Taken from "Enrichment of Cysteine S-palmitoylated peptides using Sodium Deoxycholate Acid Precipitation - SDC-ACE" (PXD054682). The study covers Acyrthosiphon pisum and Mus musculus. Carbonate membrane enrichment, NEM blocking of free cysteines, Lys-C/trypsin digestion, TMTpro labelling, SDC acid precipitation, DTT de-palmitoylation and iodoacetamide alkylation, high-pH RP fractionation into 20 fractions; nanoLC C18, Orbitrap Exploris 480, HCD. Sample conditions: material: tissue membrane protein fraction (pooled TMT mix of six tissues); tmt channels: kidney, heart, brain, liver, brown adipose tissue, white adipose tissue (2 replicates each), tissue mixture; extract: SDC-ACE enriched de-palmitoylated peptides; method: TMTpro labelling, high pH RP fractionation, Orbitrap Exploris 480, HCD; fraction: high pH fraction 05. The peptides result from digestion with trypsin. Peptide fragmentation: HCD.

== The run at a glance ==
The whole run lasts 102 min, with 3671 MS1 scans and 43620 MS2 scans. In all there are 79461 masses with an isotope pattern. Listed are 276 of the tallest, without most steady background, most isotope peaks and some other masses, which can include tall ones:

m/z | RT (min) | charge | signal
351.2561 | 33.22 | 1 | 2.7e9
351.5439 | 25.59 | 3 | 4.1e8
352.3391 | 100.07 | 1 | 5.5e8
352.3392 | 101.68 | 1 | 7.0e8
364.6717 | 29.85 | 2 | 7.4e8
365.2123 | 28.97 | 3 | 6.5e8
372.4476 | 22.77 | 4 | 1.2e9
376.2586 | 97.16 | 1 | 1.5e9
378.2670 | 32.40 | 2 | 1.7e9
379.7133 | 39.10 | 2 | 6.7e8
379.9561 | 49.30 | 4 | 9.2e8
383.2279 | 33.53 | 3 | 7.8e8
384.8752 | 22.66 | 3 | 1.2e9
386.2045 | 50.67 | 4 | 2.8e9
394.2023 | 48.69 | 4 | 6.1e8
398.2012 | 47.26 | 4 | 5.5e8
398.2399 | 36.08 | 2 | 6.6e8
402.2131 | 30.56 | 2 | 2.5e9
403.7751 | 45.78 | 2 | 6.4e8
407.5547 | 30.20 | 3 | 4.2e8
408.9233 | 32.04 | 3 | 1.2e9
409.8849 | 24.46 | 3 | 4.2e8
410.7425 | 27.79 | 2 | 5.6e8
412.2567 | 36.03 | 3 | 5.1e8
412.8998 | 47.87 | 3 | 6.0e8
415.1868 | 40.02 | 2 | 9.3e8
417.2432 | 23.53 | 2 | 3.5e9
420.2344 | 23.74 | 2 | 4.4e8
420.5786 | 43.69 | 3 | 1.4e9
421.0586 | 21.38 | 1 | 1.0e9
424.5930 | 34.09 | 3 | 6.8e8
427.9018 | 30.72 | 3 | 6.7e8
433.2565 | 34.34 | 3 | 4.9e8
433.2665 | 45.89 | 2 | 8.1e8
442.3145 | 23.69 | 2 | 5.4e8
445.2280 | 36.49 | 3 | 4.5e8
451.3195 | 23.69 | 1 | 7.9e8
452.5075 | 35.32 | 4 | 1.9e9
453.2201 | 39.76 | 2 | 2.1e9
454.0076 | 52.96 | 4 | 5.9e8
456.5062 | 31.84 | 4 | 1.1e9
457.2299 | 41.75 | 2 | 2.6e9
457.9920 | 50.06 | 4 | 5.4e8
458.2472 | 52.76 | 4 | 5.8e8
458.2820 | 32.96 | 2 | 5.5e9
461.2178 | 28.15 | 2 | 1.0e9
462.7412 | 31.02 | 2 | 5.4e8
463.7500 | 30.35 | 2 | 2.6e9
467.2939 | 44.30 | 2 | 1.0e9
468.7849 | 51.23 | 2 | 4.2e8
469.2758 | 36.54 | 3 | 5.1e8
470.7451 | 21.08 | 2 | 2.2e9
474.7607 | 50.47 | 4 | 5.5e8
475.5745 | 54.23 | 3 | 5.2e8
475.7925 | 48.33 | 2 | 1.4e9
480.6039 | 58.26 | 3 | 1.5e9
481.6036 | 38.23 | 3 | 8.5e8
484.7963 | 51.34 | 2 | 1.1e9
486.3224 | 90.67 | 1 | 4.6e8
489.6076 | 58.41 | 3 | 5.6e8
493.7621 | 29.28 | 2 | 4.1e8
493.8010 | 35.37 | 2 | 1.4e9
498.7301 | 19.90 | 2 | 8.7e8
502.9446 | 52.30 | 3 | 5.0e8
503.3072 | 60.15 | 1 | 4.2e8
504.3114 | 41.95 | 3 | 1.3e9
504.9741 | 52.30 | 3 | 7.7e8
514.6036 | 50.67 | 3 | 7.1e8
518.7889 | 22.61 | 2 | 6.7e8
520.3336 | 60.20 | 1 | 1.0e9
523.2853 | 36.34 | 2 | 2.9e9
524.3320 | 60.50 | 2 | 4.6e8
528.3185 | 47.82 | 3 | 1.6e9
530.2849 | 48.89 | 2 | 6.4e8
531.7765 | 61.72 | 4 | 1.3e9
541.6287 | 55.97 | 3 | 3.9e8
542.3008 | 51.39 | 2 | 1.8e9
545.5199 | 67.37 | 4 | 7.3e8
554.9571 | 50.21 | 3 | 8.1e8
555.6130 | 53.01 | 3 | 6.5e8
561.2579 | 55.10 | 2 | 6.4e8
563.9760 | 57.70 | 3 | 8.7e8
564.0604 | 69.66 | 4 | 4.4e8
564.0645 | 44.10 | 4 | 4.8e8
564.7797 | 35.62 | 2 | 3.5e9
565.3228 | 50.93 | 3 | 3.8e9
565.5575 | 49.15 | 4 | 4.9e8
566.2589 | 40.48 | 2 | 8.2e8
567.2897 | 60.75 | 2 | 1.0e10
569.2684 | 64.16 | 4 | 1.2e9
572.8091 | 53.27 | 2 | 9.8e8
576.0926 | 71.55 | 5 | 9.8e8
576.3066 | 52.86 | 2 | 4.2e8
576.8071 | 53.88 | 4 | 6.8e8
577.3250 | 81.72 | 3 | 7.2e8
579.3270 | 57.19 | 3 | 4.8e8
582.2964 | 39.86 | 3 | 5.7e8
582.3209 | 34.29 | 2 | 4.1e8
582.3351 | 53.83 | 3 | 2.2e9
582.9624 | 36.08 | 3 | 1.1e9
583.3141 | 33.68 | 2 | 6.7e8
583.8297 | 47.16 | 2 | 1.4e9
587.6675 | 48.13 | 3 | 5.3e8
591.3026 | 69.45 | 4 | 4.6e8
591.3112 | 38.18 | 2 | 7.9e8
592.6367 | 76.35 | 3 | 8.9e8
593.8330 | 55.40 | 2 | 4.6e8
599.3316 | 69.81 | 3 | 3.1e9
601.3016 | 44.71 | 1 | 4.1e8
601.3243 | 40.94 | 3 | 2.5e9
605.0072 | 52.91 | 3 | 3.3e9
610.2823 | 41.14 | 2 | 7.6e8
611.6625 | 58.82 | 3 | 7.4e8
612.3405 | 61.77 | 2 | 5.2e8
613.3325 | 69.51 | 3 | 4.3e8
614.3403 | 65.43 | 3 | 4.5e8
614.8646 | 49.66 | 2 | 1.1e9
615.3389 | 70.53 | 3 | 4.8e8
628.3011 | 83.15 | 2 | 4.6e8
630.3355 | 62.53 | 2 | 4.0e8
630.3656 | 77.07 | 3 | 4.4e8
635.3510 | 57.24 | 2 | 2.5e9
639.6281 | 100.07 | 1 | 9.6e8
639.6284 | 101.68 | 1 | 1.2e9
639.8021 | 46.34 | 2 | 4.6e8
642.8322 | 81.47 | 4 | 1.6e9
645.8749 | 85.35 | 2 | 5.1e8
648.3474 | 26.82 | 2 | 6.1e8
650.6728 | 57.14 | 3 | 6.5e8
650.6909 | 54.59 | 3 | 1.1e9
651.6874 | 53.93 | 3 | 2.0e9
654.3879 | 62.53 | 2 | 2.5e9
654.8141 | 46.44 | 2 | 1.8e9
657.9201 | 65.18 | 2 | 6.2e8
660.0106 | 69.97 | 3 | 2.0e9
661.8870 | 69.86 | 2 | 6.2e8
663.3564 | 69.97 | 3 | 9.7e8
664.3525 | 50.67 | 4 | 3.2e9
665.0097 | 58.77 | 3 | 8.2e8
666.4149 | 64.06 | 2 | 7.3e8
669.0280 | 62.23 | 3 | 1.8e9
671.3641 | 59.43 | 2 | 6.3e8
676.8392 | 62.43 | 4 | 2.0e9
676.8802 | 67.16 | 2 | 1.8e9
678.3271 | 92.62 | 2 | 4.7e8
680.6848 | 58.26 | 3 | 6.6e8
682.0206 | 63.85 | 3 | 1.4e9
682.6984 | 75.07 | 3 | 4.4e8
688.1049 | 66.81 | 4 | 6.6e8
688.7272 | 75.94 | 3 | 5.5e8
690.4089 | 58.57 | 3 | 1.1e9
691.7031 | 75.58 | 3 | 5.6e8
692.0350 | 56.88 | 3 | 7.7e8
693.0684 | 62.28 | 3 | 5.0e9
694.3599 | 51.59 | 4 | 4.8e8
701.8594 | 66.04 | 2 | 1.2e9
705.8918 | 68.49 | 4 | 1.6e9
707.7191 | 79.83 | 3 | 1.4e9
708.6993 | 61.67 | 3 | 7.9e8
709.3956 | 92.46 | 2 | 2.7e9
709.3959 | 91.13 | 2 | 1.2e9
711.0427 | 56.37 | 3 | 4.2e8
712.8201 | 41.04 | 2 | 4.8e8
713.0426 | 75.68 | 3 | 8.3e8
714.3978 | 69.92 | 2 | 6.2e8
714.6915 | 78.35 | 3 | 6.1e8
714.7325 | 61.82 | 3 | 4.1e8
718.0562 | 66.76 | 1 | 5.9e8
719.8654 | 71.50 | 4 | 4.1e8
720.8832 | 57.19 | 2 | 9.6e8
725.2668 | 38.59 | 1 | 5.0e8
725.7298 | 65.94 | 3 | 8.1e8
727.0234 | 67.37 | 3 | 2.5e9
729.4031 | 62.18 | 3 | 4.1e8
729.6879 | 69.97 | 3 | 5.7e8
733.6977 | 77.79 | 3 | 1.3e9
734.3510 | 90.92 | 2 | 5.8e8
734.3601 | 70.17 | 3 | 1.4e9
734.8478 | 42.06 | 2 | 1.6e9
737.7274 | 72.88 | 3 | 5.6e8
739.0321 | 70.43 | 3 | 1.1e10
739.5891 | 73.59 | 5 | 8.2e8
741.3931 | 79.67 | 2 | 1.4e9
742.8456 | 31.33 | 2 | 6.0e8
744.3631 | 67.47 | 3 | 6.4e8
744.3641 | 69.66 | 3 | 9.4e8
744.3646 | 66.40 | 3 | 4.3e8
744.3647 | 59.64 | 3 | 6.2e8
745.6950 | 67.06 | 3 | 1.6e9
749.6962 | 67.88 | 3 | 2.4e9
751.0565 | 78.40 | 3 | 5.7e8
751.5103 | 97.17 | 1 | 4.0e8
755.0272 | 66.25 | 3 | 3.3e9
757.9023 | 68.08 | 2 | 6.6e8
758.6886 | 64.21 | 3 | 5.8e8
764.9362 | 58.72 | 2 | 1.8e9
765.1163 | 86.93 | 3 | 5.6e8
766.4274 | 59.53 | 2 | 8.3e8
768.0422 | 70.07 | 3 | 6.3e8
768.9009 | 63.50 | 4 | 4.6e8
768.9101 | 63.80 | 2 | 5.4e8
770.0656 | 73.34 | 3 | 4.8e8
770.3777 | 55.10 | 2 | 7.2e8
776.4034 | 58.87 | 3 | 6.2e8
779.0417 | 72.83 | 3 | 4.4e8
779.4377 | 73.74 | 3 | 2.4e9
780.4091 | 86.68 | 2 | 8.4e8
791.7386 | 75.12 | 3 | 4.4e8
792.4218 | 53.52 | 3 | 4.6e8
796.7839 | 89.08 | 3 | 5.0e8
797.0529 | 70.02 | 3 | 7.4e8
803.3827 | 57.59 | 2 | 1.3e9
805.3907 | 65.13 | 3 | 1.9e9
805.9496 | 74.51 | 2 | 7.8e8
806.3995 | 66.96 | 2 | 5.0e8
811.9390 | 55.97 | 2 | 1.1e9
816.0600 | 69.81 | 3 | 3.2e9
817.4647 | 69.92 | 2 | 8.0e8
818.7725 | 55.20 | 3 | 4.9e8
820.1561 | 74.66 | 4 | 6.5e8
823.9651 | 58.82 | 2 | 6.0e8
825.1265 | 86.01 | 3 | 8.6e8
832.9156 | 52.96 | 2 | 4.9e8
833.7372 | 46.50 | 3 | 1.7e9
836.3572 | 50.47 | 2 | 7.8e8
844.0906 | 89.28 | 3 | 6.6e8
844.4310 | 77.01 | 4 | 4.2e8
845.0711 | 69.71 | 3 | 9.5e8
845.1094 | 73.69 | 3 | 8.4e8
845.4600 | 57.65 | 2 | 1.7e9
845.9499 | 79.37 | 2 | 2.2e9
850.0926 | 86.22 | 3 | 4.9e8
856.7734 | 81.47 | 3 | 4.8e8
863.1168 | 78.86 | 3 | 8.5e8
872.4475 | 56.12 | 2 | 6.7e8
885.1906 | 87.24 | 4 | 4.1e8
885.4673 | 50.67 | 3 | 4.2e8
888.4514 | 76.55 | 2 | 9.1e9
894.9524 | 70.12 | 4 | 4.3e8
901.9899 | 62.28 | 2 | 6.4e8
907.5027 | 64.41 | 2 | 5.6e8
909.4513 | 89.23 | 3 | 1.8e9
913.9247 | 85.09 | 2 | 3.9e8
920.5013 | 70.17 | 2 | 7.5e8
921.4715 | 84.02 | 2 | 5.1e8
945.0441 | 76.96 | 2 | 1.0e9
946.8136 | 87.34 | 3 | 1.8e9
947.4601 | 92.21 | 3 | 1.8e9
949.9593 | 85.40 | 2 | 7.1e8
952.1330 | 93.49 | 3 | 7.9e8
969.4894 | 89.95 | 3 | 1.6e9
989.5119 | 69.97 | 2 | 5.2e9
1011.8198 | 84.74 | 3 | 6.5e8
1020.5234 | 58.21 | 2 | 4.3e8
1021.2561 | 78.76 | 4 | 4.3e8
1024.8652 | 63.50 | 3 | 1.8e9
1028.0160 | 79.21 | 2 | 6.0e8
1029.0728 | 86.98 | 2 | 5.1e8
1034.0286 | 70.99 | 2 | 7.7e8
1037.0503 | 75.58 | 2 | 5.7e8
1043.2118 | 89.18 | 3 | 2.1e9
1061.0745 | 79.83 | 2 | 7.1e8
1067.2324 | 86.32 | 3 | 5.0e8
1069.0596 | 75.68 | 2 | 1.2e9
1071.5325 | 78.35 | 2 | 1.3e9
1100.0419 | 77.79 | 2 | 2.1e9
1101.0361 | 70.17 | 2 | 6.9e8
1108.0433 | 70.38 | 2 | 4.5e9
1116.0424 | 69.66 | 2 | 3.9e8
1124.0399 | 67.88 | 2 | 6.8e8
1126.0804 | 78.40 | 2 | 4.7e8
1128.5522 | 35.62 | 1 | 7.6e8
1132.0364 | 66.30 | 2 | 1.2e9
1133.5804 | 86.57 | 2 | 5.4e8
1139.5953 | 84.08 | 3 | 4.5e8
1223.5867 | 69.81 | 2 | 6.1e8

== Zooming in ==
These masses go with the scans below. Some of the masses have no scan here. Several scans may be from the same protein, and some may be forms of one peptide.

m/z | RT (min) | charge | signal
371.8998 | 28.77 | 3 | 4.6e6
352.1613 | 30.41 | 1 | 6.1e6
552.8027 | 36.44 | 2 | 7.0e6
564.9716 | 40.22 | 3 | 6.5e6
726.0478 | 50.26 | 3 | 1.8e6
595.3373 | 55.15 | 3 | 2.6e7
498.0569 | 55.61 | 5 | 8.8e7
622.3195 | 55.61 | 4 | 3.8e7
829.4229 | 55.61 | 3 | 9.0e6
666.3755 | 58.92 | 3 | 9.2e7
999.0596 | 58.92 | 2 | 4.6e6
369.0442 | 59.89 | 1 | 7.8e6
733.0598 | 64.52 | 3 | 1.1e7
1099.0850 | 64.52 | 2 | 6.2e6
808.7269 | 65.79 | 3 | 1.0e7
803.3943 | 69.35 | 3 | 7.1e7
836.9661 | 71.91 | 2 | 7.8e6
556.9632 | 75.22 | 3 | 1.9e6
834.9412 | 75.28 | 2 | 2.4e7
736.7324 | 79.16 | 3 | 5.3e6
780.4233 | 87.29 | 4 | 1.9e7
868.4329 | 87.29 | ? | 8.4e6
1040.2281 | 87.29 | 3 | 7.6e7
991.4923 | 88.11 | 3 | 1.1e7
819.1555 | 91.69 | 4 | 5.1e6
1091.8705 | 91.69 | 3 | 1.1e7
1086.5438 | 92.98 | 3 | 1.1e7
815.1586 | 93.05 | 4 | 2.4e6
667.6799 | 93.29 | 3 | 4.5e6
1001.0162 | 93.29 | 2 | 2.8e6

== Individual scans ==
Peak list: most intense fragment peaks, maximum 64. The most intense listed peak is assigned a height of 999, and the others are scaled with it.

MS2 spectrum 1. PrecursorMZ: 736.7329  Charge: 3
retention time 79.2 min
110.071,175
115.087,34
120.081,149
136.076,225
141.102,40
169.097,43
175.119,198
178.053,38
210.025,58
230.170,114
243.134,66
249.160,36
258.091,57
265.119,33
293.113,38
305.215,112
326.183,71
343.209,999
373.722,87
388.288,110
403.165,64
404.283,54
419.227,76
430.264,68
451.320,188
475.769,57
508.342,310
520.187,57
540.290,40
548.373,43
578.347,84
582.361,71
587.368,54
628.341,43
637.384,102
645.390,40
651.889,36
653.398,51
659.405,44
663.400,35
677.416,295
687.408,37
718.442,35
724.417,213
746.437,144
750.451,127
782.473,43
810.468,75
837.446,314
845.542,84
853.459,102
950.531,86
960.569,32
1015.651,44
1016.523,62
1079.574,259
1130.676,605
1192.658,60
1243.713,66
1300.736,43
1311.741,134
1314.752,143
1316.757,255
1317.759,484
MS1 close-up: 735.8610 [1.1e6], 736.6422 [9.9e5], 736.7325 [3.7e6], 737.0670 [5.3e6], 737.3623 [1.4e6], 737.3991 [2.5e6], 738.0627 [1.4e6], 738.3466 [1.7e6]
Shortlist:
- (tmtpro)-VSSVC(cam)LELYESEGK(tmtpro)	very strong, 99%
Interpreted peaks:
136.076,imm(Y)
305.215,intact tag
403.165,internal-C(cam)LE
404.283,b1
451.320,y1
508.342,y2
578.347,b3
637.384,y3
659.405,b4-H2O
677.416,b4
724.417,y4
837.446,b5
853.459,y5
950.531,b6
1016.523,y6
1079.574,b7
1192.658,b8

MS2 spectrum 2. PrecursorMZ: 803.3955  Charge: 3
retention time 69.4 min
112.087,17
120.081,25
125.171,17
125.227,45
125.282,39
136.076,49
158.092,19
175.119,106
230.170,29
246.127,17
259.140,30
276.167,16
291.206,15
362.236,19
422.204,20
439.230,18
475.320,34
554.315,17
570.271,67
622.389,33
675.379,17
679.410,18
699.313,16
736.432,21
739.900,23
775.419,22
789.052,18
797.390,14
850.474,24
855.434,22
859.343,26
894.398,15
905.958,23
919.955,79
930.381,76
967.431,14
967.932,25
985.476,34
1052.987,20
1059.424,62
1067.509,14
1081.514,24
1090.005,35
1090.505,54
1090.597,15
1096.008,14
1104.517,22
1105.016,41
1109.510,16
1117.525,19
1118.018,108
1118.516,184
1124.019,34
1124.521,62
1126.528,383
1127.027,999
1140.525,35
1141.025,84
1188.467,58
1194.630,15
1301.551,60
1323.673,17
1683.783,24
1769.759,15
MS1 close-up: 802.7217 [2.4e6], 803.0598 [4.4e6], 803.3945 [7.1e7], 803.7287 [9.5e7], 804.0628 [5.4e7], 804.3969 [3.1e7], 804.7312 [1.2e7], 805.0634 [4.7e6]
Shortlist:
- (tmtpro)-GLFGGNTRIEEAC(cam)EMYTR	very strong, 99%
Interpreted peaks:
112.087,imm(R-NH3)
120.081,imm(F)
136.076,imm(Y)
158.092,y1-NH3
175.119,y1
259.140,y2-NH3
276.167,y2
362.236,b1
422.204,y3-NH3
439.230,y3
475.320,b2
554.315,b8++
570.271,y4
622.389,b3
675.379,b10++
679.410,b4
699.313,y5
736.432,b5
739.900,b11++
775.419,b12++
797.390,p-H2O+++
850.474,b6
855.434,b13++
859.343,y6
919.955,b14++
930.381,y7
967.431,y16++
967.932,y16++ isotope
985.476,b15++
1059.424,y8
1090.597,b8-NH3
1117.525,b17++
1188.467,y9
1301.551,y10
1769.759,y15-NH3

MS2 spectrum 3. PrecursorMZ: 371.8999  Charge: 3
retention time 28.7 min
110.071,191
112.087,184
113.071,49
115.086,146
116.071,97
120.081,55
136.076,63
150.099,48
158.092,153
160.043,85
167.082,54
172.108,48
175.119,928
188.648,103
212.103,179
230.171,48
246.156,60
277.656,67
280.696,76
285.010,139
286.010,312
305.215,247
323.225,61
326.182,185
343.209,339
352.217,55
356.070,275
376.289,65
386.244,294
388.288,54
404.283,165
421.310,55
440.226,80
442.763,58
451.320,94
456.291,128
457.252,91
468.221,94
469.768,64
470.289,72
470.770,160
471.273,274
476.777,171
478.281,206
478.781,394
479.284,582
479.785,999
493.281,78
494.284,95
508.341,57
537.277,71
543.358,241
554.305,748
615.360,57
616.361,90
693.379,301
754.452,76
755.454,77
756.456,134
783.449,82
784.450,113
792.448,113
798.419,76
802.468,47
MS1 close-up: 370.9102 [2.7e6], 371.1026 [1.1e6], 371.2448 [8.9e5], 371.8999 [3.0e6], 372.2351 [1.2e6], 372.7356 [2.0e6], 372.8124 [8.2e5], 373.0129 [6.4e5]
Shortlist:
- (tmtpro)-VRPNPAR	very strong, 99%
Interpreted peaks:
112.087,imm(R-NH3)
158.092,y1-NH3
172.108,y3++
175.119,y1
246.156,y2
277.656,y5++
280.696,b2++
305.215,intact tag
326.182,y3-NH3
343.209,y3
376.289,a1
386.244,b4++
404.283,b1
440.226,y4-NH3
457.252,y4
470.289,b6++
537.277,y5-NH3
543.358,b2-NH3
554.305,y5
693.379,y6-NH3
754.452,b4-NH3

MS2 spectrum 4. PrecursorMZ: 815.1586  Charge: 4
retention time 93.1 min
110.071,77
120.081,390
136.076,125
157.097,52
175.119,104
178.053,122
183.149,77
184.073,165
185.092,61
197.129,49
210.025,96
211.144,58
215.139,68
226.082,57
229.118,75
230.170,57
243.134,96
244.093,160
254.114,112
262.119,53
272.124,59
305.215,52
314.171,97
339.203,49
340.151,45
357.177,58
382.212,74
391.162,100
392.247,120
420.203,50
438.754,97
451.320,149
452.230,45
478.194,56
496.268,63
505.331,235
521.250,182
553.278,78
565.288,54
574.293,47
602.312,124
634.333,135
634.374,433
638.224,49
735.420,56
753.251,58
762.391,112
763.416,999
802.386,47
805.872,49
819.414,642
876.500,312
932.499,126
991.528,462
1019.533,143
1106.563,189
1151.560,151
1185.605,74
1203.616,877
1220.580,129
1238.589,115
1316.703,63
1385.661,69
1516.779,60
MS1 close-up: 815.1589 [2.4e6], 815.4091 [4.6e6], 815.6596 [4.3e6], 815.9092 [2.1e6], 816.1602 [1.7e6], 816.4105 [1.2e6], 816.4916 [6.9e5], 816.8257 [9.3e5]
Shortlist:
- (tmtpro)-SIEELDC(cam)SFNEIEALPSSIGQLTNMR	very strong, 99%
Interpreted peaks:
120.081,imm(F)
157.097,internal-PS-CO
175.119,y1
183.149,internal-LP-CO
185.092,internal-PS
197.129,internal-LT-H2O
211.144,internal-LP
215.139,internal-LT
226.082,internal-NE-H2O
229.118,internal-LD
243.134,internal-IE
244.093,internal-NE
254.114,internal-PSS-H2O
262.119,internal-FN
272.124,internal-PSS
305.215,intact tag
314.171,internal-IEA
357.177,internal-NEI
391.162,internal-FNE
392.247,b1
420.203,y3
478.194,internal-SFNE
505.331,b2
521.250,y4
602.312,y11++
634.333,y5
634.374,b3
735.420,a4
762.391,y6
763.416,b4
802.386,y7-NH3
819.414,y7
876.500,b5
932.499,y8
991.528,b6
1019.533,y9
1106.563,y10
1151.560,b7
1185.605,y11-H2O
1203.616,y11
1220.580,b8-H2O
1238.589,b8
1316.703,y12
1385.661,b9
1516.779,y14

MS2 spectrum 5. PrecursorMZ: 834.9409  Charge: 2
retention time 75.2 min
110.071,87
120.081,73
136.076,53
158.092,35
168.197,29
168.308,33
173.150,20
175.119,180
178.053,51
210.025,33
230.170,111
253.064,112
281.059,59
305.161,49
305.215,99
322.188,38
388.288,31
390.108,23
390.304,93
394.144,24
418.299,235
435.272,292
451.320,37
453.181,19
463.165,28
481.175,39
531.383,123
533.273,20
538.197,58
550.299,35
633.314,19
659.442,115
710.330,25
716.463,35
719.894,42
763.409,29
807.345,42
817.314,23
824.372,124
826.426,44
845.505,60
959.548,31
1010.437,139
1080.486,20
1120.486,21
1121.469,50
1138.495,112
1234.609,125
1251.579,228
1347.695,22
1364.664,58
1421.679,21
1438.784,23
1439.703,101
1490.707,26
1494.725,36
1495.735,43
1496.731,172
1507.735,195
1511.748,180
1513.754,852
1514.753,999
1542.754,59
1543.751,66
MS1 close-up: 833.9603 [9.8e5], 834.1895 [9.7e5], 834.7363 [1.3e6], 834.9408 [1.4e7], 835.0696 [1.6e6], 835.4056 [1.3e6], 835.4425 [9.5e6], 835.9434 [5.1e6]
Shortlist:
- (tmtpro)-LLQGENC(cam)DIFR	very strong, 99%
Interpreted peaks:
120.081,imm(F)
158.092,y1-NH3
175.119,y1
305.161,y2-NH3
305.215,intact tag
322.188,y2
390.108,internal-NC(cam)D
390.304,a1
418.299,b1
435.272,y3
531.383,b2
533.273,y4-NH3
550.299,y4
659.442,b3
710.330,y5
716.463,b4
807.345,y6-NH3
824.372,y6
826.426,p-NH3++
845.505,b5
959.548,b6
1010.437,y8
1120.486,y9-H2O
1121.469,y9-NH3
1138.495,y9
1234.609,b8
1251.579,y10
1347.695,b9

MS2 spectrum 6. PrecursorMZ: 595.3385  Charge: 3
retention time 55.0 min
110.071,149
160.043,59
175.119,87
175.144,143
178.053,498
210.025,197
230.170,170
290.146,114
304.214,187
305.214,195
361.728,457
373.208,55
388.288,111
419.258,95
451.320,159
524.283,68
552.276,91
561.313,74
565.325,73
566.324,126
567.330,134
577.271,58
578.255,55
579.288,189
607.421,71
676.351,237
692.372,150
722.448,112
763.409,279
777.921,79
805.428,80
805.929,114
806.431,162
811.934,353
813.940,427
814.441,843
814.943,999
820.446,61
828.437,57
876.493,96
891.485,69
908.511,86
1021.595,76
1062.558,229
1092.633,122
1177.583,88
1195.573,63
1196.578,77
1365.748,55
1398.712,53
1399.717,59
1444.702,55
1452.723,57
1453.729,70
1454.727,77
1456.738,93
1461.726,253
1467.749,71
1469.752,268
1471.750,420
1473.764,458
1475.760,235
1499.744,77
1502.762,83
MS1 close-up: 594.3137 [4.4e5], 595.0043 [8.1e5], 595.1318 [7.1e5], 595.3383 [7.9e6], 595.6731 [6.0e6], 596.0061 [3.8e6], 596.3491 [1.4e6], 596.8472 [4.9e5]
Shortlist:
- (tmtpro)-NC(cam)LALADDRK(tmtpro)	very strong, 99%
Interpreted peaks:
304.214,y2++
305.214,intact tag
361.728,y3++
419.258,b1
451.320,y1
579.288,b2
607.421,y2
692.372,b3
722.448,y3
763.409,b4
820.446,y4-NH3
876.493,b5
891.485,y5-NH3
908.511,y5
1021.595,y6
1062.558,b7
1092.633,y7
1177.583,b8
1365.748,y9

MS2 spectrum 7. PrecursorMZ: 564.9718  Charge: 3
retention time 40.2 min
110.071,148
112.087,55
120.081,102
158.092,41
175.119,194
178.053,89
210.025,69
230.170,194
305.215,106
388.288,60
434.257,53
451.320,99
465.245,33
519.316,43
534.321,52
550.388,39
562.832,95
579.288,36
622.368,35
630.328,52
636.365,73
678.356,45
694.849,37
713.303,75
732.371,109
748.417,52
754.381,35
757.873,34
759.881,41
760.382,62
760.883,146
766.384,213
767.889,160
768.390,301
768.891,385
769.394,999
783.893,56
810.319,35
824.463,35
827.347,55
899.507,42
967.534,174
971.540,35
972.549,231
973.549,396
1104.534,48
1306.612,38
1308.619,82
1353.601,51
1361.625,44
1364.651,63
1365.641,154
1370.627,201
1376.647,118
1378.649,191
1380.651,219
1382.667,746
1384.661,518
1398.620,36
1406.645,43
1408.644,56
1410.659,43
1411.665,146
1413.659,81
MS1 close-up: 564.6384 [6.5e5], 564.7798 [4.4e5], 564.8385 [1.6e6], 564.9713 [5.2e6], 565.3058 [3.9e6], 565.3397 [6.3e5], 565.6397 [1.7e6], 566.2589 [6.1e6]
Shortlist:
- (tmtpro)-EK(tmtpro)NGSFC(cam)SR	strong, 90%
Interpreted peaks:
112.087,imm(R-NH3)
120.081,imm(F)
158.092,y1-NH3
175.119,y1
305.215,intact tag
434.257,b1
519.316,b4++
562.832,b5++
630.328,y8++
636.365,b6++
713.303,y6
810.319,y7-NH3
827.347,y7

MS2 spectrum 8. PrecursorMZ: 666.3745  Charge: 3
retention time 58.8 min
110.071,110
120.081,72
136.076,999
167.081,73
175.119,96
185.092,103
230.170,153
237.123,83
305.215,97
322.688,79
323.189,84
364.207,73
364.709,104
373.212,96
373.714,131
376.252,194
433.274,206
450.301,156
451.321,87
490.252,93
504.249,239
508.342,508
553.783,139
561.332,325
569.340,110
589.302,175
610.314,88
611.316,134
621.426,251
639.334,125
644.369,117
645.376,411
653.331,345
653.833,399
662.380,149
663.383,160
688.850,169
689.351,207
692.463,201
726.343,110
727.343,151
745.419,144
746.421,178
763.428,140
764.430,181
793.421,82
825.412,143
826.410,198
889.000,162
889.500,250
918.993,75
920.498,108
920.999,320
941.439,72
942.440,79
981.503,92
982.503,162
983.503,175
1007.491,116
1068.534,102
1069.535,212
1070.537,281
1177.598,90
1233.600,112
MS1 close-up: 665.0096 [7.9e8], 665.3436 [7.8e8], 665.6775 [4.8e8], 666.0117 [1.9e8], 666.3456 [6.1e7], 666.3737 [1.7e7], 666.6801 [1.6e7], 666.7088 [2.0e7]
Shortlist:
- (tmtpro)-RQC(cam)EEVAQALGK(tmtpro)	very strong, 99%
Interpreted peaks:
305.215,intact tag
451.321,y1
504.249,b5++
508.342,y2
553.783,b6++
589.302,b7++
621.426,y3
653.331,b8++
653.833,b8++ isotope
688.850,b9++
689.351,b9++ isotope
692.463,y4
1007.491,b5
1177.598,b7

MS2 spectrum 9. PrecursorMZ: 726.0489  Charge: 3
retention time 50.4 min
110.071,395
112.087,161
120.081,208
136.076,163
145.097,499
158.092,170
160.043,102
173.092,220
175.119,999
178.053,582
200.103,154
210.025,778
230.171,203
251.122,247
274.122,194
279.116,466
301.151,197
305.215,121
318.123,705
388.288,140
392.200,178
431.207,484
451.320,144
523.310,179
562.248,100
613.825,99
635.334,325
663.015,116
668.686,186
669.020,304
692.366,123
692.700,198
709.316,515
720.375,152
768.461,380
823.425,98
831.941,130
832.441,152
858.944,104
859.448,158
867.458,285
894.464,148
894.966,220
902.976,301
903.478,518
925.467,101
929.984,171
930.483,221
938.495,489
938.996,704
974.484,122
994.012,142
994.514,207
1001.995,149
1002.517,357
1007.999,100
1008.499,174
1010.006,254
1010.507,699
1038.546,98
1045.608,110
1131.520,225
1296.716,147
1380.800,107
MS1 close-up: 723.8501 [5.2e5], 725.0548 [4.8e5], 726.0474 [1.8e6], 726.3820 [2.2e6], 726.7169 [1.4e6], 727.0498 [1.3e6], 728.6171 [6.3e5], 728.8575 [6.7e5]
Shortlist:
- TAQAAAAMSRGDYK(tmtpro)AFGR	strong, 90%
Interpreted peaks:
112.087,imm(R-NH3)
120.081,imm(F)
136.076,imm(Y)
145.097,a2
158.092,y1-NH3
173.092,b2
175.119,y1
274.122,internal-AAM
301.151,b3
305.215,intact tag
523.310,y6++
668.686,y16+++
669.020,y16+++ isotope
692.366,y17+++
692.700,y17+++ isotope
720.375,p-NH3+++
823.425,y12-NH3++
831.941,y12++
832.441,y12++ isotope
858.944,y13-NH3++
859.448,y13-NH3++ isotope
867.458,y13++
894.464,y14-NH3++
894.966,y14-NH3++ isotope
902.976,y14++
903.478,y14++ isotope
929.984,y15-NH3++
930.483,y15-NH3++ isotope
938.495,y15++
938.996,y15++ isotope
994.012,y16-NH3++
994.514,y16-NH3++ isotope
1002.517,y16++
1045.608,y6
1131.520,b12

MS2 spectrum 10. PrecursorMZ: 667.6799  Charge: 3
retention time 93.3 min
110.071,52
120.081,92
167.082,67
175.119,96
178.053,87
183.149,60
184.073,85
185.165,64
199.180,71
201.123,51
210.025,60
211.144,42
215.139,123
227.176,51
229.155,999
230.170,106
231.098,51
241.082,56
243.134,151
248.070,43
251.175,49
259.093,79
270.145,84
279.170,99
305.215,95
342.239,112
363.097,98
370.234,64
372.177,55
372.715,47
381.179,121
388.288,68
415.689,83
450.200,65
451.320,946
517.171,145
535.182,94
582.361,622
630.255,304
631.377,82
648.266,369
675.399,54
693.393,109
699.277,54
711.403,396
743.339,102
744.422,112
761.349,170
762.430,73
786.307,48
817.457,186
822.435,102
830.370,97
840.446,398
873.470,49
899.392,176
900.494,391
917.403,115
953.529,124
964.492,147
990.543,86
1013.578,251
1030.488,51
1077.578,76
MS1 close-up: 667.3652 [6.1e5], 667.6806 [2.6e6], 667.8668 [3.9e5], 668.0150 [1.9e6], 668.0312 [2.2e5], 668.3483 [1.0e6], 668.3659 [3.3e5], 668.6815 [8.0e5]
Shortlist:
- C(cam)SDATLLSSLLEEMK(tmtpro)	very strong, 99%
Interpreted peaks:
199.180,internal-LL-CO
201.123,internal-LS
215.139,internal-TL
227.176,internal-LL
231.098,internal-EE-CO
241.082,internal-EE-H2O
243.134,internal-LE
248.070,b2
259.093,internal-EE
305.215,intact tag
363.097,b3
372.177,internal-LEE
451.320,y1
517.171,b5-H2O
535.182,b5
582.361,y2
630.255,b6-H2O
648.266,b6
693.393,y3-H2O
711.403,y3
743.339,b7-H2O
761.349,b7
822.435,y4-H2O
830.370,b8-H2O
840.446,y4
917.403,b9-H2O
953.529,y5
1030.488,b10-H2O

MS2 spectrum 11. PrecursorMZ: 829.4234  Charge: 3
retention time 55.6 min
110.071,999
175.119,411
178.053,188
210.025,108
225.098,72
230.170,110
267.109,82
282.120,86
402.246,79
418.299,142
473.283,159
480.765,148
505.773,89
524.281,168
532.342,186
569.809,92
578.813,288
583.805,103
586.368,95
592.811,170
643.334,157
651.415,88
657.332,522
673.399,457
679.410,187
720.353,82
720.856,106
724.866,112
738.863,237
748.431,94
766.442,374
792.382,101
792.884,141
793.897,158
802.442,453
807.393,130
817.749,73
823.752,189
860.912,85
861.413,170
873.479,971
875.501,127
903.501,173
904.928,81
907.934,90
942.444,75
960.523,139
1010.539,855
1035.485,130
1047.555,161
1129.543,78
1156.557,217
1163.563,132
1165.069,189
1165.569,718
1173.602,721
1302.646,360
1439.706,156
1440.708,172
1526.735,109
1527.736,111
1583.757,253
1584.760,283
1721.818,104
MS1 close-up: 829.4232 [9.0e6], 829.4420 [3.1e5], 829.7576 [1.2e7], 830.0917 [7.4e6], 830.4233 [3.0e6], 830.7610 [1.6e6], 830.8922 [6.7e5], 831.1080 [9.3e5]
Shortlist:
- (tmtpro)-LNFSHGSHEYHAESIANIR	very strong, 99%
Interpreted peaks:
110.071,imm(H)
175.119,y1
225.098,internal-SH
267.109,internal-HE
282.120,internal-SHG
402.246,y3
418.299,b1
473.283,y4
480.765,b6++
505.773,y9++
524.281,b7++
532.342,b2
583.805,b8-H2O++
586.368,y5
592.811,b8++
651.415,a3
657.332,b9++
673.399,y6
679.410,b3
720.353,y12++
720.856,y12++ isotope
738.863,b10++
748.431,b4-H2O
766.442,b4
792.382,y14++
792.884,y14++ isotope
802.442,y7
807.393,b11++
823.752,p-NH3+++
860.912,y15++
861.413,y15++ isotope
873.479,y8
875.501,a5
903.501,b5
942.444,b14-NH3++
960.523,b6
1010.539,y9
1047.555,b7
1173.602,y10
1302.646,y11
1439.706,y12
1440.708,y12 isotope
1526.735,y13
1527.736,y13 isotope
1583.757,y14
1584.760,y14 isotope

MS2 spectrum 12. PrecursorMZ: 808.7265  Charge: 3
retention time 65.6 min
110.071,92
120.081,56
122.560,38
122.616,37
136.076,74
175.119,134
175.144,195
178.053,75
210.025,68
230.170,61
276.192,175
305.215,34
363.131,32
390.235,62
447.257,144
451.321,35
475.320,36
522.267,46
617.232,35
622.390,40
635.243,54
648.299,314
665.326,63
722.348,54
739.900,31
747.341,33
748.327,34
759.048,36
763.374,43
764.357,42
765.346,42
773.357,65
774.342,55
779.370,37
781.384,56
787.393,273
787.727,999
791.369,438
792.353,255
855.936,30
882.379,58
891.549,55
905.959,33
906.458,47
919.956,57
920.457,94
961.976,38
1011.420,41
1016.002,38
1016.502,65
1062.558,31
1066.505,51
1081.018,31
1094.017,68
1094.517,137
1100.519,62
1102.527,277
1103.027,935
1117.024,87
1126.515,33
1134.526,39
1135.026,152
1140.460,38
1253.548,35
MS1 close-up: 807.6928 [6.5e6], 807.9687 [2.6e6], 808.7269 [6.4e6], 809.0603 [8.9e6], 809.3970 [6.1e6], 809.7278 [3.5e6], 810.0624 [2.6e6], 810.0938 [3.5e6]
Against scan 2, this peptide measures about 15.99 Da heavier. Recurring here: that scan's b2, b3, b11++, b14++ and y1.
Shortlist:
- (tmtpro)-GLFGGNTRIEEAC(cam)EM(ox)YTR	strong, 90%
Interpreted peaks:
120.081,imm(F)
136.076,imm(Y)
175.119,y1
305.215,intact tag
475.320,b2
522.267,y4-CH4SO
622.390,b3
739.900,b11++
787.393,p-CH4SO+++
882.379,y7-CH4SO
919.956,b14++
920.457,b14++ isotope
1011.420,y8-CH4SO
1117.024,b17-NH3++
1140.460,y9-CH4SO
1253.548,y10-CH4SO

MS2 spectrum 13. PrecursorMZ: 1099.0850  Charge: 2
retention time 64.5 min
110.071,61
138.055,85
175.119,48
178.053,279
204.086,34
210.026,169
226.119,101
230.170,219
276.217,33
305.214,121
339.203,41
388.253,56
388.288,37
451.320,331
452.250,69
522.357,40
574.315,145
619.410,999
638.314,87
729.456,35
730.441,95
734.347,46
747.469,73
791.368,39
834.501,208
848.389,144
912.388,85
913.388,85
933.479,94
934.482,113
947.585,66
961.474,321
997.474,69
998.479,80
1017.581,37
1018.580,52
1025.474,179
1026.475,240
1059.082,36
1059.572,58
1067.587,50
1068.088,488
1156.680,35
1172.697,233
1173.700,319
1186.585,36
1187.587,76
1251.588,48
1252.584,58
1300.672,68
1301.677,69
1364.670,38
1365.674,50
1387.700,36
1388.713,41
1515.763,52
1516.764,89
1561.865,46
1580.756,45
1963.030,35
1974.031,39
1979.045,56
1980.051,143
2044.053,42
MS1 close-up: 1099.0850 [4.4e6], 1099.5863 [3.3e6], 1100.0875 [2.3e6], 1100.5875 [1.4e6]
Shortlist:
- (tmtpro)-M(ox)ADC(cam)GGLPQISQPAK(tmtpro)	very strong, 99%
Interpreted peaks:
305.214,intact tag
339.203,internal-LPQ
451.320,y1
452.250,b1
522.357,y2
574.315,b3-CH4SO
619.410,y3
638.314,b3
729.456,y4-H2O
730.441,y4-NH3
734.347,b4-CH4SO
747.469,y4
791.368,b5-CH4SO
834.501,y5
848.389,b6-CH4SO
912.388,b6
913.388,b6 isotope
947.585,y6
961.474,b7-CH4SO
997.474,a7
998.479,a7 isotope
1025.474,b7
1172.697,y8
1173.700,y8 isotope
1186.585,b9-CH4SO

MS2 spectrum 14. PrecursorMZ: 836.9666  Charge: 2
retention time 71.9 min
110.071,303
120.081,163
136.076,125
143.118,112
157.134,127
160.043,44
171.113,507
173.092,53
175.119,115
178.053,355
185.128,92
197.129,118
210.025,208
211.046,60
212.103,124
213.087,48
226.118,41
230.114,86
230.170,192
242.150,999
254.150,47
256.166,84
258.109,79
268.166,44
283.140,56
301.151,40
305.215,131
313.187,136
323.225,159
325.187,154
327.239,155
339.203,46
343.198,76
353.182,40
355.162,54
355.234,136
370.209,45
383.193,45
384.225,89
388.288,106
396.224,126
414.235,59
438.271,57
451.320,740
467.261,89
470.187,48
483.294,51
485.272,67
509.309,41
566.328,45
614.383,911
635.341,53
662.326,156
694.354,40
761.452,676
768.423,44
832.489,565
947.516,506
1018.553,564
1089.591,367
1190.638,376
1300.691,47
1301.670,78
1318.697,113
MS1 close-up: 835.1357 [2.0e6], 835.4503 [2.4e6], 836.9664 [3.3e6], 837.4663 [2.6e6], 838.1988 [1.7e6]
Shortlist:
- VAALQTAADAFYK(tmtpro)	very strong, 99%
Interpreted peaks:
120.081,imm(F)
136.076,imm(Y)
143.118,a2
157.134,internal-AL-CO
171.113,b2
173.092,internal-TA
185.128,internal-AL
212.103,internal-QT-H2O
230.114,internal-QT
242.150,b3
256.166,internal-AAL
258.109,internal-AAD
283.140,internal-QTA-H2O
301.151,internal-QTA
305.215,intact tag
313.187,internal-ALQ
325.187,internal-LQT-H2O
327.239,a4
343.198,internal-LQT
355.234,b4
384.225,internal-AALQ
414.235,internal-ALQT
451.320,y1
483.294,b5
566.328,b6-H2O
614.383,y2
761.452,y3
832.489,y4
947.516,y5
1018.553,y6
1089.591,y7
1190.638,y8
1300.691,y9-H2O
1301.670,y9-NH3
1318.697,y9

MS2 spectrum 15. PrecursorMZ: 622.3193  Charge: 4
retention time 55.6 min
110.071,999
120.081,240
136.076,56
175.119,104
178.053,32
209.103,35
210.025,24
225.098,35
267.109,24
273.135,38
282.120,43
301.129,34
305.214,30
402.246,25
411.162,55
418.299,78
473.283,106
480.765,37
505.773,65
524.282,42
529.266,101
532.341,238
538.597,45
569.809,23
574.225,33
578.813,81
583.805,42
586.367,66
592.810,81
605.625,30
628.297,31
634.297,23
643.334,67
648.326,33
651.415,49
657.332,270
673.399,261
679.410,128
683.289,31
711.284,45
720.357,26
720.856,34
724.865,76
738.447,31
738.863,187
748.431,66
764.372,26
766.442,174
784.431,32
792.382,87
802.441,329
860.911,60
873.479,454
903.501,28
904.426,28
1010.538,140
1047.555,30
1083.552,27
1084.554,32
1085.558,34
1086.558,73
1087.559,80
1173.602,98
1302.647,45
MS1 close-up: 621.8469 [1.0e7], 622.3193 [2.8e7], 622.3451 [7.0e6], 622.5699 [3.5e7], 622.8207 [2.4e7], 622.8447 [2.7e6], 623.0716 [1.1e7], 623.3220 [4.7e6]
Same neutral mass as scan 11, at another charge and at about the same time. Recurring here: that scan's y8, y9, y9++, y10, y11, y12++, y14++ and y15++.
Shortlist:
- (tmtpro)-LNFSHGSHEYHAESIANIR	very strong, 99%
Interpreted peaks:
110.071,imm(H)
120.081,imm(F)
136.076,imm(Y)
175.119,y1
209.103,internal-HA
225.098,internal-SH
267.109,internal-HE
273.135,internal-YH-CO
282.120,internal-SHG
301.129,internal-YH
305.214,intact tag
402.246,y3
411.162,internal-GSHE
418.299,b1
473.283,y4
480.765,b6++
505.773,y9++
524.282,b7++
532.341,b2
538.597,b11+++
583.805,b8-H2O++
586.367,y5
592.810,b8++
634.297,b14+++
648.326,b9-H2O++
651.415,a3
657.332,b9++
673.399,y6
679.410,b3
720.357,y12++
720.856,y12++ isotope
738.447,a4
738.863,b10++
748.431,b4-H2O
766.442,b4
784.431,y7-H2O
792.382,y14++
802.441,y7
860.911,y15++
873.479,y8
903.501,b5
904.426,y16++
1010.538,y9
1047.555,b7
1173.602,y10
1302.647,y11

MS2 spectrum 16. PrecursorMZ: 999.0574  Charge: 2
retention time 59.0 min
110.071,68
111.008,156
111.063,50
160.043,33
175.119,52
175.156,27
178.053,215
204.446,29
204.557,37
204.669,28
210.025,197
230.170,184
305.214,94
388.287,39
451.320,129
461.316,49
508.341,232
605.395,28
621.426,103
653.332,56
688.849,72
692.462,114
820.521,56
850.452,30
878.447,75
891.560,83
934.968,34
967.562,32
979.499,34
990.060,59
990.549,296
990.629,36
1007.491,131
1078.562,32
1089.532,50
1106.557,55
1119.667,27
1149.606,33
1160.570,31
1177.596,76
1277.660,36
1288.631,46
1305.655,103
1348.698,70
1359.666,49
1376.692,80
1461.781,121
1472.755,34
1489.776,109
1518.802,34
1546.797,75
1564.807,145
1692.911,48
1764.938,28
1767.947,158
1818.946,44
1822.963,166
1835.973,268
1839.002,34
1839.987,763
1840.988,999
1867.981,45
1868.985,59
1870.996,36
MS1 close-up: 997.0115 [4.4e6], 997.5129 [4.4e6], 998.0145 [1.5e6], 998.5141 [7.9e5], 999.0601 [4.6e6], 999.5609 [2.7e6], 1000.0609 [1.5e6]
The same neutral mass as scan 8, in a different charge state and at about the same time. The peaks in common include that scan's b5, b7, b8++, b9++, y1, y2, y3 and y4.
Shortlist:
- (tmtpro)-RQC(cam)EEVAQALGK(tmtpro)	very strong, 99%
Interpreted peaks:
305.214,intact tag
451.320,y1
461.316,b1
508.341,y2
621.426,y3
653.332,b8++
688.849,b9++
692.462,y4
820.521,y5
850.452,a4
878.447,b4
891.560,y6
979.499,a5
990.060,p-H2O++
990.549,p-NH3++
990.629,y7
1007.491,b5
1078.562,a6
1089.532,b6-NH3
1106.557,b6
1119.667,y8
1149.606,a7
1160.570,b7-NH3
1177.596,b7
1277.660,a8
1288.631,b8-NH3
1305.655,b8
1348.698,a9
1359.666,b9-NH3
1376.692,b9
1461.781,a10
1472.755,b10-NH3
1489.776,b10
1518.802,y11-H2O
1546.797,b11

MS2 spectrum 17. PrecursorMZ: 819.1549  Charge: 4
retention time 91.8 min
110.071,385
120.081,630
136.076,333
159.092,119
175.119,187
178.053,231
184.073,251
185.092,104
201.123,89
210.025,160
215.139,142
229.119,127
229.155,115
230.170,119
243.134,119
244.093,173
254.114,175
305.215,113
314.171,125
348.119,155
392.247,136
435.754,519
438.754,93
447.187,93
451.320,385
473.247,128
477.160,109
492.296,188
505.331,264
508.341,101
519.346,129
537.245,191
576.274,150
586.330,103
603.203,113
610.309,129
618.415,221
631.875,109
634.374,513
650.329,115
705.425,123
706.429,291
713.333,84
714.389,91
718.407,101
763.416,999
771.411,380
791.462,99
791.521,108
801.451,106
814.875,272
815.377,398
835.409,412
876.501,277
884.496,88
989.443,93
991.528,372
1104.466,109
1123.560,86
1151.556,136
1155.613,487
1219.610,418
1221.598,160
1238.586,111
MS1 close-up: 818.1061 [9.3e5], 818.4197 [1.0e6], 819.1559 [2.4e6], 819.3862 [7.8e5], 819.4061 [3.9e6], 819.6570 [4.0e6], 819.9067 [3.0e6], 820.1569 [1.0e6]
Relative to scan 4, this peptide measures about 15.99 Da heavier. The peaks in common include scan 4's b2, b3, b4, b5, b6, b7, b8 and y1. Shifted by that mass, divided by the ion's charge: that scan's y4 to 537.245, y5 to 650.329, y7 to 835.409, y11 to 1219.610, y11++ to 610.309.
Shortlist:
- (tmtpro)-SIEELDC(cam)SFNEIEALPSSIGQLTNM(ox)R	very strong, 99%
Interpreted peaks:
120.081,imm(F)
175.119,y1
305.215,intact tag
314.171,internal-IEA
392.247,b1
473.247,y4-CH4SO
505.331,b2
537.245,y4
586.330,y5-CH4SO
610.309,y11++
634.374,b3
650.329,y5
714.389,y6-CH4SO
763.416,b4
771.411,y7-CH4SO
835.409,y7
876.501,b5
884.496,y8-CH4SO
991.528,b6
1123.560,a7
1151.556,b7
1155.613,y11-CH4SO
1219.610,y11
1238.586,b8

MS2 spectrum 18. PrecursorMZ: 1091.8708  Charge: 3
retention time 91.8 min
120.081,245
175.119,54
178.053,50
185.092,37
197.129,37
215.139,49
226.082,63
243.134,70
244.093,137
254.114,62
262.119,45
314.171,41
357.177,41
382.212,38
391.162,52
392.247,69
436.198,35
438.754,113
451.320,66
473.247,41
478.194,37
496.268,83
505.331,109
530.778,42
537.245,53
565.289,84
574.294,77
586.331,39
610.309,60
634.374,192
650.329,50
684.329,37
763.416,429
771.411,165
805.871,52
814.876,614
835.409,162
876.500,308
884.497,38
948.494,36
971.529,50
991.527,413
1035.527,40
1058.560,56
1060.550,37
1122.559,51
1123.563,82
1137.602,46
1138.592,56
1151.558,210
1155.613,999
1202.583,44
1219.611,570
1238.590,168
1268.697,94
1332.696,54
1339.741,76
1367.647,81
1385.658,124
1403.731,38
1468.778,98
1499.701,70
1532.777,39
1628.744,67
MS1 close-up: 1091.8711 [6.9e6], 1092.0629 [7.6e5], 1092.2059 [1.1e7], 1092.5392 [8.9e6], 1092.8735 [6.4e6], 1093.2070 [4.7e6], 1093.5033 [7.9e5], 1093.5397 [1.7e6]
The same neutral mass as scan 17, at another charge and at about the same time. The peaks in common include scan 17's b7, b8, y1, y4, y5, y7, y11 and y11++.
Shortlist:
- (tmtpro)-SIEELDC(cam)SFNEIEALPSSIGQLTNM(ox)R	very strong, 99%
Interpreted peaks:
120.081,imm(F)
175.119,y1
185.092,internal-PS
197.129,internal-LT-H2O
215.139,internal-LT
226.082,internal-NE-H2O
243.134,internal-IE
244.093,internal-NE
262.119,internal-FN
314.171,internal-IEA
357.177,internal-NEI
391.162,internal-FNE
392.247,b1
436.198,y3
473.247,y4-CH4SO
478.194,internal-SFNE
505.331,b2
537.245,y4
586.331,y5-CH4SO
610.309,y11++
634.374,b3
650.329,y5
763.416,b4
771.411,y7-CH4SO
835.409,y7
876.500,b5
884.497,y8-CH4SO
948.494,y8
971.529,y9-CH4SO
991.527,b6
1035.527,y9
1058.560,y10-CH4SO
1122.559,y10
1123.563,a7
1151.558,b7
1155.613,y11-CH4SO
1202.583,y11-NH3
1219.611,y11
1238.590,b8
1268.697,y12-CH4SO
1332.696,y12
1339.741,y13-CH4SO
1367.647,b9-H2O
1385.658,b9
1403.731,y13
1468.778,y14-CH4SO
1499.701,b10
1532.777,y14
1628.744,b11

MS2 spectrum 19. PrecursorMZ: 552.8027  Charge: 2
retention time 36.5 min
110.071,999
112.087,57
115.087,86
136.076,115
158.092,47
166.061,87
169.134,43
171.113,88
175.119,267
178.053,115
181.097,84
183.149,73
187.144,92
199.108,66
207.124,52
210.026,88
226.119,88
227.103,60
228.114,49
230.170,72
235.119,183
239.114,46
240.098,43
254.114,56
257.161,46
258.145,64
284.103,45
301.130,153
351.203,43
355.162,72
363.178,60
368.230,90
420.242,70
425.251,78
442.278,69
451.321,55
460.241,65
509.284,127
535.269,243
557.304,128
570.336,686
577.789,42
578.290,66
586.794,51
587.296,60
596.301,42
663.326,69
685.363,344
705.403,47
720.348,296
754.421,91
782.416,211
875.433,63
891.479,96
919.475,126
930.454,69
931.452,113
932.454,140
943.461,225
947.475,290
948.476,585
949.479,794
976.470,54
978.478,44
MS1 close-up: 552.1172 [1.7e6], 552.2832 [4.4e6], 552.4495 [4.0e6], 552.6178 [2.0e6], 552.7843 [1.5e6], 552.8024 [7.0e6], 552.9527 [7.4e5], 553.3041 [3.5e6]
Shortlist:
- (tmtpro)-DDQGPIR	very strong, 98%
Interpreted peaks:
112.087,imm(R-NH3)
158.092,y1-NH3
175.119,y1
368.230,y3-NH3
420.242,b1
425.251,y4-NH3
442.278,y4
535.269,b2
570.336,y5
663.326,b3
685.363,y6
720.348,b4

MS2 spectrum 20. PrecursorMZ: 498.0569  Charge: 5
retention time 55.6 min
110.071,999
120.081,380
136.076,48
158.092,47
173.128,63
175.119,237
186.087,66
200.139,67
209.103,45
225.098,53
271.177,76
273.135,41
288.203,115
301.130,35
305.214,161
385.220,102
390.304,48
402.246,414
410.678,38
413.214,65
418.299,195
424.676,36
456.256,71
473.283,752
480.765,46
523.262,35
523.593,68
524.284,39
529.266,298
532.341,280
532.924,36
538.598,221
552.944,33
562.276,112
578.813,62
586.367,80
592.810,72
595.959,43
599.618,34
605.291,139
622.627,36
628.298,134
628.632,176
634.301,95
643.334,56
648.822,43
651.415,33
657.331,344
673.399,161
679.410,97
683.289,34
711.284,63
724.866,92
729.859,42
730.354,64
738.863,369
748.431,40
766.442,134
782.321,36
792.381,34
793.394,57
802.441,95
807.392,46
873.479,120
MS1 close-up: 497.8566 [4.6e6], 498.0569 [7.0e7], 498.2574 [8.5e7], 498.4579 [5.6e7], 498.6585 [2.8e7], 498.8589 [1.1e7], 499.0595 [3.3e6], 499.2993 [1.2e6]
The same neutral mass as scan 15, at another charge and at about the same time. The peaks in common include that scan's y1, y3, y4, y5, y6, y7, y8 and y14++.
Shortlist:
- (tmtpro)-LNFSHGSHEYHAESIANIR	very strong, 99%
Interpreted peaks:
110.071,imm(H)
120.081,imm(F)
136.076,imm(Y)
158.092,y1-NH3
175.119,y1
186.087,internal-AN
209.103,internal-HA
225.098,internal-SH
271.177,y2-NH3
273.135,internal-YH-CO
288.203,y2
301.130,internal-YH
305.214,intact tag
385.220,y3-NH3
390.304,a1
402.246,y3
418.299,b1
456.256,y4-NH3
473.283,y4
480.765,b6++
524.284,b7++
532.341,b2
538.598,b11+++
562.276,b12+++
586.367,y5
592.810,b8++
605.291,b13+++
634.301,b14+++
648.822,b9-NH3++
651.415,a3
657.331,b9++
673.399,y6
679.410,b3
729.859,b10-H2O++
730.354,b10-NH3++
738.863,b10++
748.431,b4-H2O
766.442,b4
792.381,y14++
802.441,y7
807.392,b11++
873.479,y8

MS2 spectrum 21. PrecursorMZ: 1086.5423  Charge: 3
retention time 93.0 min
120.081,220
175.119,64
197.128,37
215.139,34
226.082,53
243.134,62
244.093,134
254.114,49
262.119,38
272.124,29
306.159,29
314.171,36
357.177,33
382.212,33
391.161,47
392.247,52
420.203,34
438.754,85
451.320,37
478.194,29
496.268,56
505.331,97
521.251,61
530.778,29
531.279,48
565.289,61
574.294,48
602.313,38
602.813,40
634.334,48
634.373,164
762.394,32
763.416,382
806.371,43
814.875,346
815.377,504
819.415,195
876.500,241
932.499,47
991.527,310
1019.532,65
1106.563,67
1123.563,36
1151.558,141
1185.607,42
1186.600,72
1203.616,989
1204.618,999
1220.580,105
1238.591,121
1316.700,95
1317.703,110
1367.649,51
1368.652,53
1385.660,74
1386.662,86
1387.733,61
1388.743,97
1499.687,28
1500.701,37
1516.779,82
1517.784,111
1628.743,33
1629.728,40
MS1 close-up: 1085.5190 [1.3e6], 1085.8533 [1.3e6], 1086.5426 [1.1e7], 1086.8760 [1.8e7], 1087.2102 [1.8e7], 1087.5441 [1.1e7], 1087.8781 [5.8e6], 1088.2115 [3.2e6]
Same neutral mass as scan 4, in a different charge state and at about the same time. The peaks in common include that scan's y7, y8, y9, y10, y11, y11++, y12 and y14.
Shortlist:
- (tmtpro)-SIEELDC(cam)SFNEIEALPSSIGQLTNMR	very strong, 99%
Interpreted peaks:
120.081,imm(F)
175.119,y1
197.128,internal-LT-H2O
215.139,internal-LT
226.082,internal-NE-H2O
243.134,internal-IE
244.093,internal-NE
254.114,internal-PSS-H2O
262.119,internal-FN
272.124,internal-PSS
306.159,y2
314.171,internal-IEA
357.177,internal-NEI
391.161,internal-FNE
392.247,b1
420.203,y3
478.194,internal-SFNE
505.331,b2
521.251,y4
602.313,y11++
602.813,y11++ isotope
634.334,y5
634.373,b3
762.394,y6
763.416,b4
819.415,y7
876.500,b5
932.499,y8
991.527,b6
1019.532,y9
1106.563,y10
1123.563,a7
1151.558,b7
1185.607,y11-H2O
1203.616,y11
1204.618,y11 isotope
1220.580,b8-H2O
1238.591,b8
1316.700,y12
1317.703,y12 isotope
1367.649,b9-H2O
1368.652,b9-H2O isotope
1385.660,b9
1386.662,b9 isotope
1387.733,y13
1388.743,y13 isotope
1516.779,y14
1517.784,y14 isotope
1628.743,b11

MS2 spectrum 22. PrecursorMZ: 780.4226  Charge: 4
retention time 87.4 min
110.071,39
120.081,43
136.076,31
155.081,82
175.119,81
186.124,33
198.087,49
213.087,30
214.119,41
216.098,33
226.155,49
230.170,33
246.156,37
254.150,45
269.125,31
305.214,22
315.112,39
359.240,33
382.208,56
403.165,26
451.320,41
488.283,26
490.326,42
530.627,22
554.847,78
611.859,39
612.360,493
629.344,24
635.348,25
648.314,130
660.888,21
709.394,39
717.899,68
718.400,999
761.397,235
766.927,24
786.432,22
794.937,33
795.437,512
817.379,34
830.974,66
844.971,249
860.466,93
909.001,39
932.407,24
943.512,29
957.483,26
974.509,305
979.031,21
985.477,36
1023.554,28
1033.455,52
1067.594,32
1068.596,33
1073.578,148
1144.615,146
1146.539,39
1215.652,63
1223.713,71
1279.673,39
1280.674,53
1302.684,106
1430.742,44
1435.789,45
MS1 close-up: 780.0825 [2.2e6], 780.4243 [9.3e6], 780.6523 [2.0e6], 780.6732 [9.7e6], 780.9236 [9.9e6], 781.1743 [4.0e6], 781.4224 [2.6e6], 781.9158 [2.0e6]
Shortlist:
- (tmtpro)-EK(tmtpro)LEDPDPGVQSAAVNVIC(cam)ELAR	very strong, 98%
Interpreted peaks:
155.081,internal-PG
175.119,y1
186.124,internal-VN-CO
198.087,internal-QS-H2O
213.087,internal-DP
214.119,internal-VN
216.098,internal-QS
246.156,y2
254.150,internal-PGV
305.214,intact tag
359.240,y3
382.208,internal-PGVQ
403.165,internal-IC(cam)E
488.283,y4
490.326,b3++
554.847,b4++
612.360,b5++
648.314,y5
660.888,b6++
709.394,b7-H2O++
718.400,b7++
761.397,y6
766.927,b8++
786.432,b9-H2O++
795.437,b9++
844.971,b10++
860.466,y7
909.001,b11++
943.512,b12-H2O++
957.483,y8-NH3
974.509,y8
979.031,b13-H2O++
1023.554,b14++
1073.578,y9
1144.615,y10
1215.652,y11
1223.713,b5
1302.684,y12
1430.742,y13
1435.789,b7

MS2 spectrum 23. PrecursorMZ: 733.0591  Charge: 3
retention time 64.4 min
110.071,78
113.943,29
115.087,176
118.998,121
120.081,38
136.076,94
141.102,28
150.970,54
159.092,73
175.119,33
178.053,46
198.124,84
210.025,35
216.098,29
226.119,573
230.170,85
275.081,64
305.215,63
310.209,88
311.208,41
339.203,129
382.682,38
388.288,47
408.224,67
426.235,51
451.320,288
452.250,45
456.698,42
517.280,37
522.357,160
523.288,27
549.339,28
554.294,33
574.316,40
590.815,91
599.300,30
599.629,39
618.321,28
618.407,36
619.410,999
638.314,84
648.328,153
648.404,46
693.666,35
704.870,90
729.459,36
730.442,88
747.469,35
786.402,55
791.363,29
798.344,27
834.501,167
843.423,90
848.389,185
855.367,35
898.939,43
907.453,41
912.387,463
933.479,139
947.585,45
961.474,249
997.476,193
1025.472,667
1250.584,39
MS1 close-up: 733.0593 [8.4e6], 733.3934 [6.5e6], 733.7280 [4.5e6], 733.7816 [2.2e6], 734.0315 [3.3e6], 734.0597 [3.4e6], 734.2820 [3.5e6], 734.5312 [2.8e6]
The same neutral mass as scan 13, at another charge and at about the same time. Recurring here: scan 13's b6, b7, y1, y2, y3, y4, y5 and y6.
Shortlist:
- (tmtpro)-M(ox)ADC(cam)GGLPQISQPAK(tmtpro)	very strong, 99%
Interpreted peaks:
198.124,internal-PQ-CO
216.098,internal-SQ
226.119,internal-PQ
275.081,internal-C(cam)GG
305.215,intact tag
310.209,y3++
339.203,internal-LPQ
426.235,internal-PQIS
451.320,y1
452.250,b1
522.357,y2
523.288,b2
554.294,internal-PQISQ
574.316,b3-CH4SO
619.410,y3
638.314,b3
729.459,y4-H2O
730.442,y4-NH3
747.469,y4
791.363,b5-CH4SO
798.344,b4
834.501,y5
848.389,b6-CH4SO
855.367,b5
912.387,b6
947.585,y6
961.474,b7-CH4SO
997.476,a7
1025.472,b7
1250.584,b9

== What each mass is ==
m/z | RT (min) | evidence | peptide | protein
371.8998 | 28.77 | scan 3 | (tmtpro)-VRPNPAR | Scyl1
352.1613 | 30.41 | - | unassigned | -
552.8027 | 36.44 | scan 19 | (tmtpro)-DDQGPIR | Scyl1
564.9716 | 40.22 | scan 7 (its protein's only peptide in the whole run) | (tmtpro)-EK(tmtpro)NGSFC(cam)SR | Tmem168 (rests on one peptide)
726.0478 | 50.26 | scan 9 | TAQAAAAMSRGDYK(tmtpro)AFGR | Galk1
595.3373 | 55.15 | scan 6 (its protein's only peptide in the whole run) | (tmtpro)-NC(cam)LALADDRK(tmtpro) | Macroh2a1 (rests on one peptide)
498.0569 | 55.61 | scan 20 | (tmtpro)-LNFSHGSHEYHAESIANIR | Pklr
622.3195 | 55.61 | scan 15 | (tmtpro)-LNFSHGSHEYHAESIANIR | Pklr
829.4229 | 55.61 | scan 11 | (tmtpro)-LNFSHGSHEYHAESIANIR | Pklr
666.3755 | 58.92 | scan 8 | (tmtpro)-RQC(cam)EEVAQALGK(tmtpro) | Galk1
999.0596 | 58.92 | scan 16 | (tmtpro)-RQC(cam)EEVAQALGK(tmtpro) | Galk1
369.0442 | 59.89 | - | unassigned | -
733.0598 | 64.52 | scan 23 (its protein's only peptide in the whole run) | (tmtpro)-M(ox)ADC(cam)GGLPQISQPAK(tmtpro) | Ndrg1 (rests on one peptide)
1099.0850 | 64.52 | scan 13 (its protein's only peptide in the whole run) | (tmtpro)-M(ox)ADC(cam)GGLPQISQPAK(tmtpro) | Ndrg1 (rests on one peptide)
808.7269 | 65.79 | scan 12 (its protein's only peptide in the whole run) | (tmtpro)-GLFGGNTRIEEAC(cam)EM(ox)YTR | Napb (rests on one peptide)
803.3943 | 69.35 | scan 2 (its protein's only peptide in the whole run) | (tmtpro)-GLFGGNTRIEEAC(cam)EMYTR | Napb (rests on one peptide)
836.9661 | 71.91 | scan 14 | VAALQTAADAFYK(tmtpro) | Vps16
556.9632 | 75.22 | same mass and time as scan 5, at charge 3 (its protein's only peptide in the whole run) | (tmtpro)-LLQGENC(cam)DIFR | Pde4c (rests on one peptide)
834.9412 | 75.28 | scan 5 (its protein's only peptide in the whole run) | (tmtpro)-LLQGENC(cam)DIFR | Pde4c (rests on one peptide)
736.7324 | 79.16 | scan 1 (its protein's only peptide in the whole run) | (tmtpro)-VSSVC(cam)LELYESEGK(tmtpro) | Hspa14 (rests on one peptide)
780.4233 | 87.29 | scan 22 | (tmtpro)-EK(tmtpro)LEDPDPGVQSAAVNVIC(cam)ELAR | Ap3d1
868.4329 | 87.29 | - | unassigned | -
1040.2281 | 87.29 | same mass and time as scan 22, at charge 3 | (tmtpro)-EK(tmtpro)LEDPDPGVQSAAVNVIC(cam)ELAR | Ap3d1
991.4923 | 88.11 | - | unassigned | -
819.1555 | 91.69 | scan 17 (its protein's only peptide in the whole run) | (tmtpro)-SIEELDC(cam)SFNEIEALPSSIGQLTNM(ox)R | Erbin (rests on one peptide)
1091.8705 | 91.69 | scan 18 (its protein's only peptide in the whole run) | (tmtpro)-SIEELDC(cam)SFNEIEALPSSIGQLTNM(ox)R | Erbin (rests on one peptide)
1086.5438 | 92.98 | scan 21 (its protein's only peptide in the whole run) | (tmtpro)-SIEELDC(cam)SFNEIEALPSSIGQLTNMR | Erbin (rests on one peptide)
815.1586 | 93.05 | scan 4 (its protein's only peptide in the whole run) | (tmtpro)-SIEELDC(cam)SFNEIEALPSSIGQLTNMR | Erbin (rests on one peptide)
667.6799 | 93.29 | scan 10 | C(cam)SDATLLSSLLEEMK(tmtpro) | Ap3d1
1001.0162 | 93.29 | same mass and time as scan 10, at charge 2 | C(cam)SDATLLSSLLEEMK(tmtpro) | Ap3d1

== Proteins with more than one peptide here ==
- Scans 3 and 19: 2 peptides of N-terminal kinase-like protein (Scyl1, Q9EQC5). These scans cover residues 250-256 and 439-445 of its 806 residues.
- Scans 8, 9 and 16: 2 peptides of Galactokinase (Galk1, Q9R0N0). These scans cover residues 241-252 and 288-305 of its 392 residues.
- Scans 10 and 22: 2 peptides of AP-3 complex subunit delta-1 (Ap3d1, O54774). These scans cover residues 190-212 and 1179-1193 of its 1199 residues.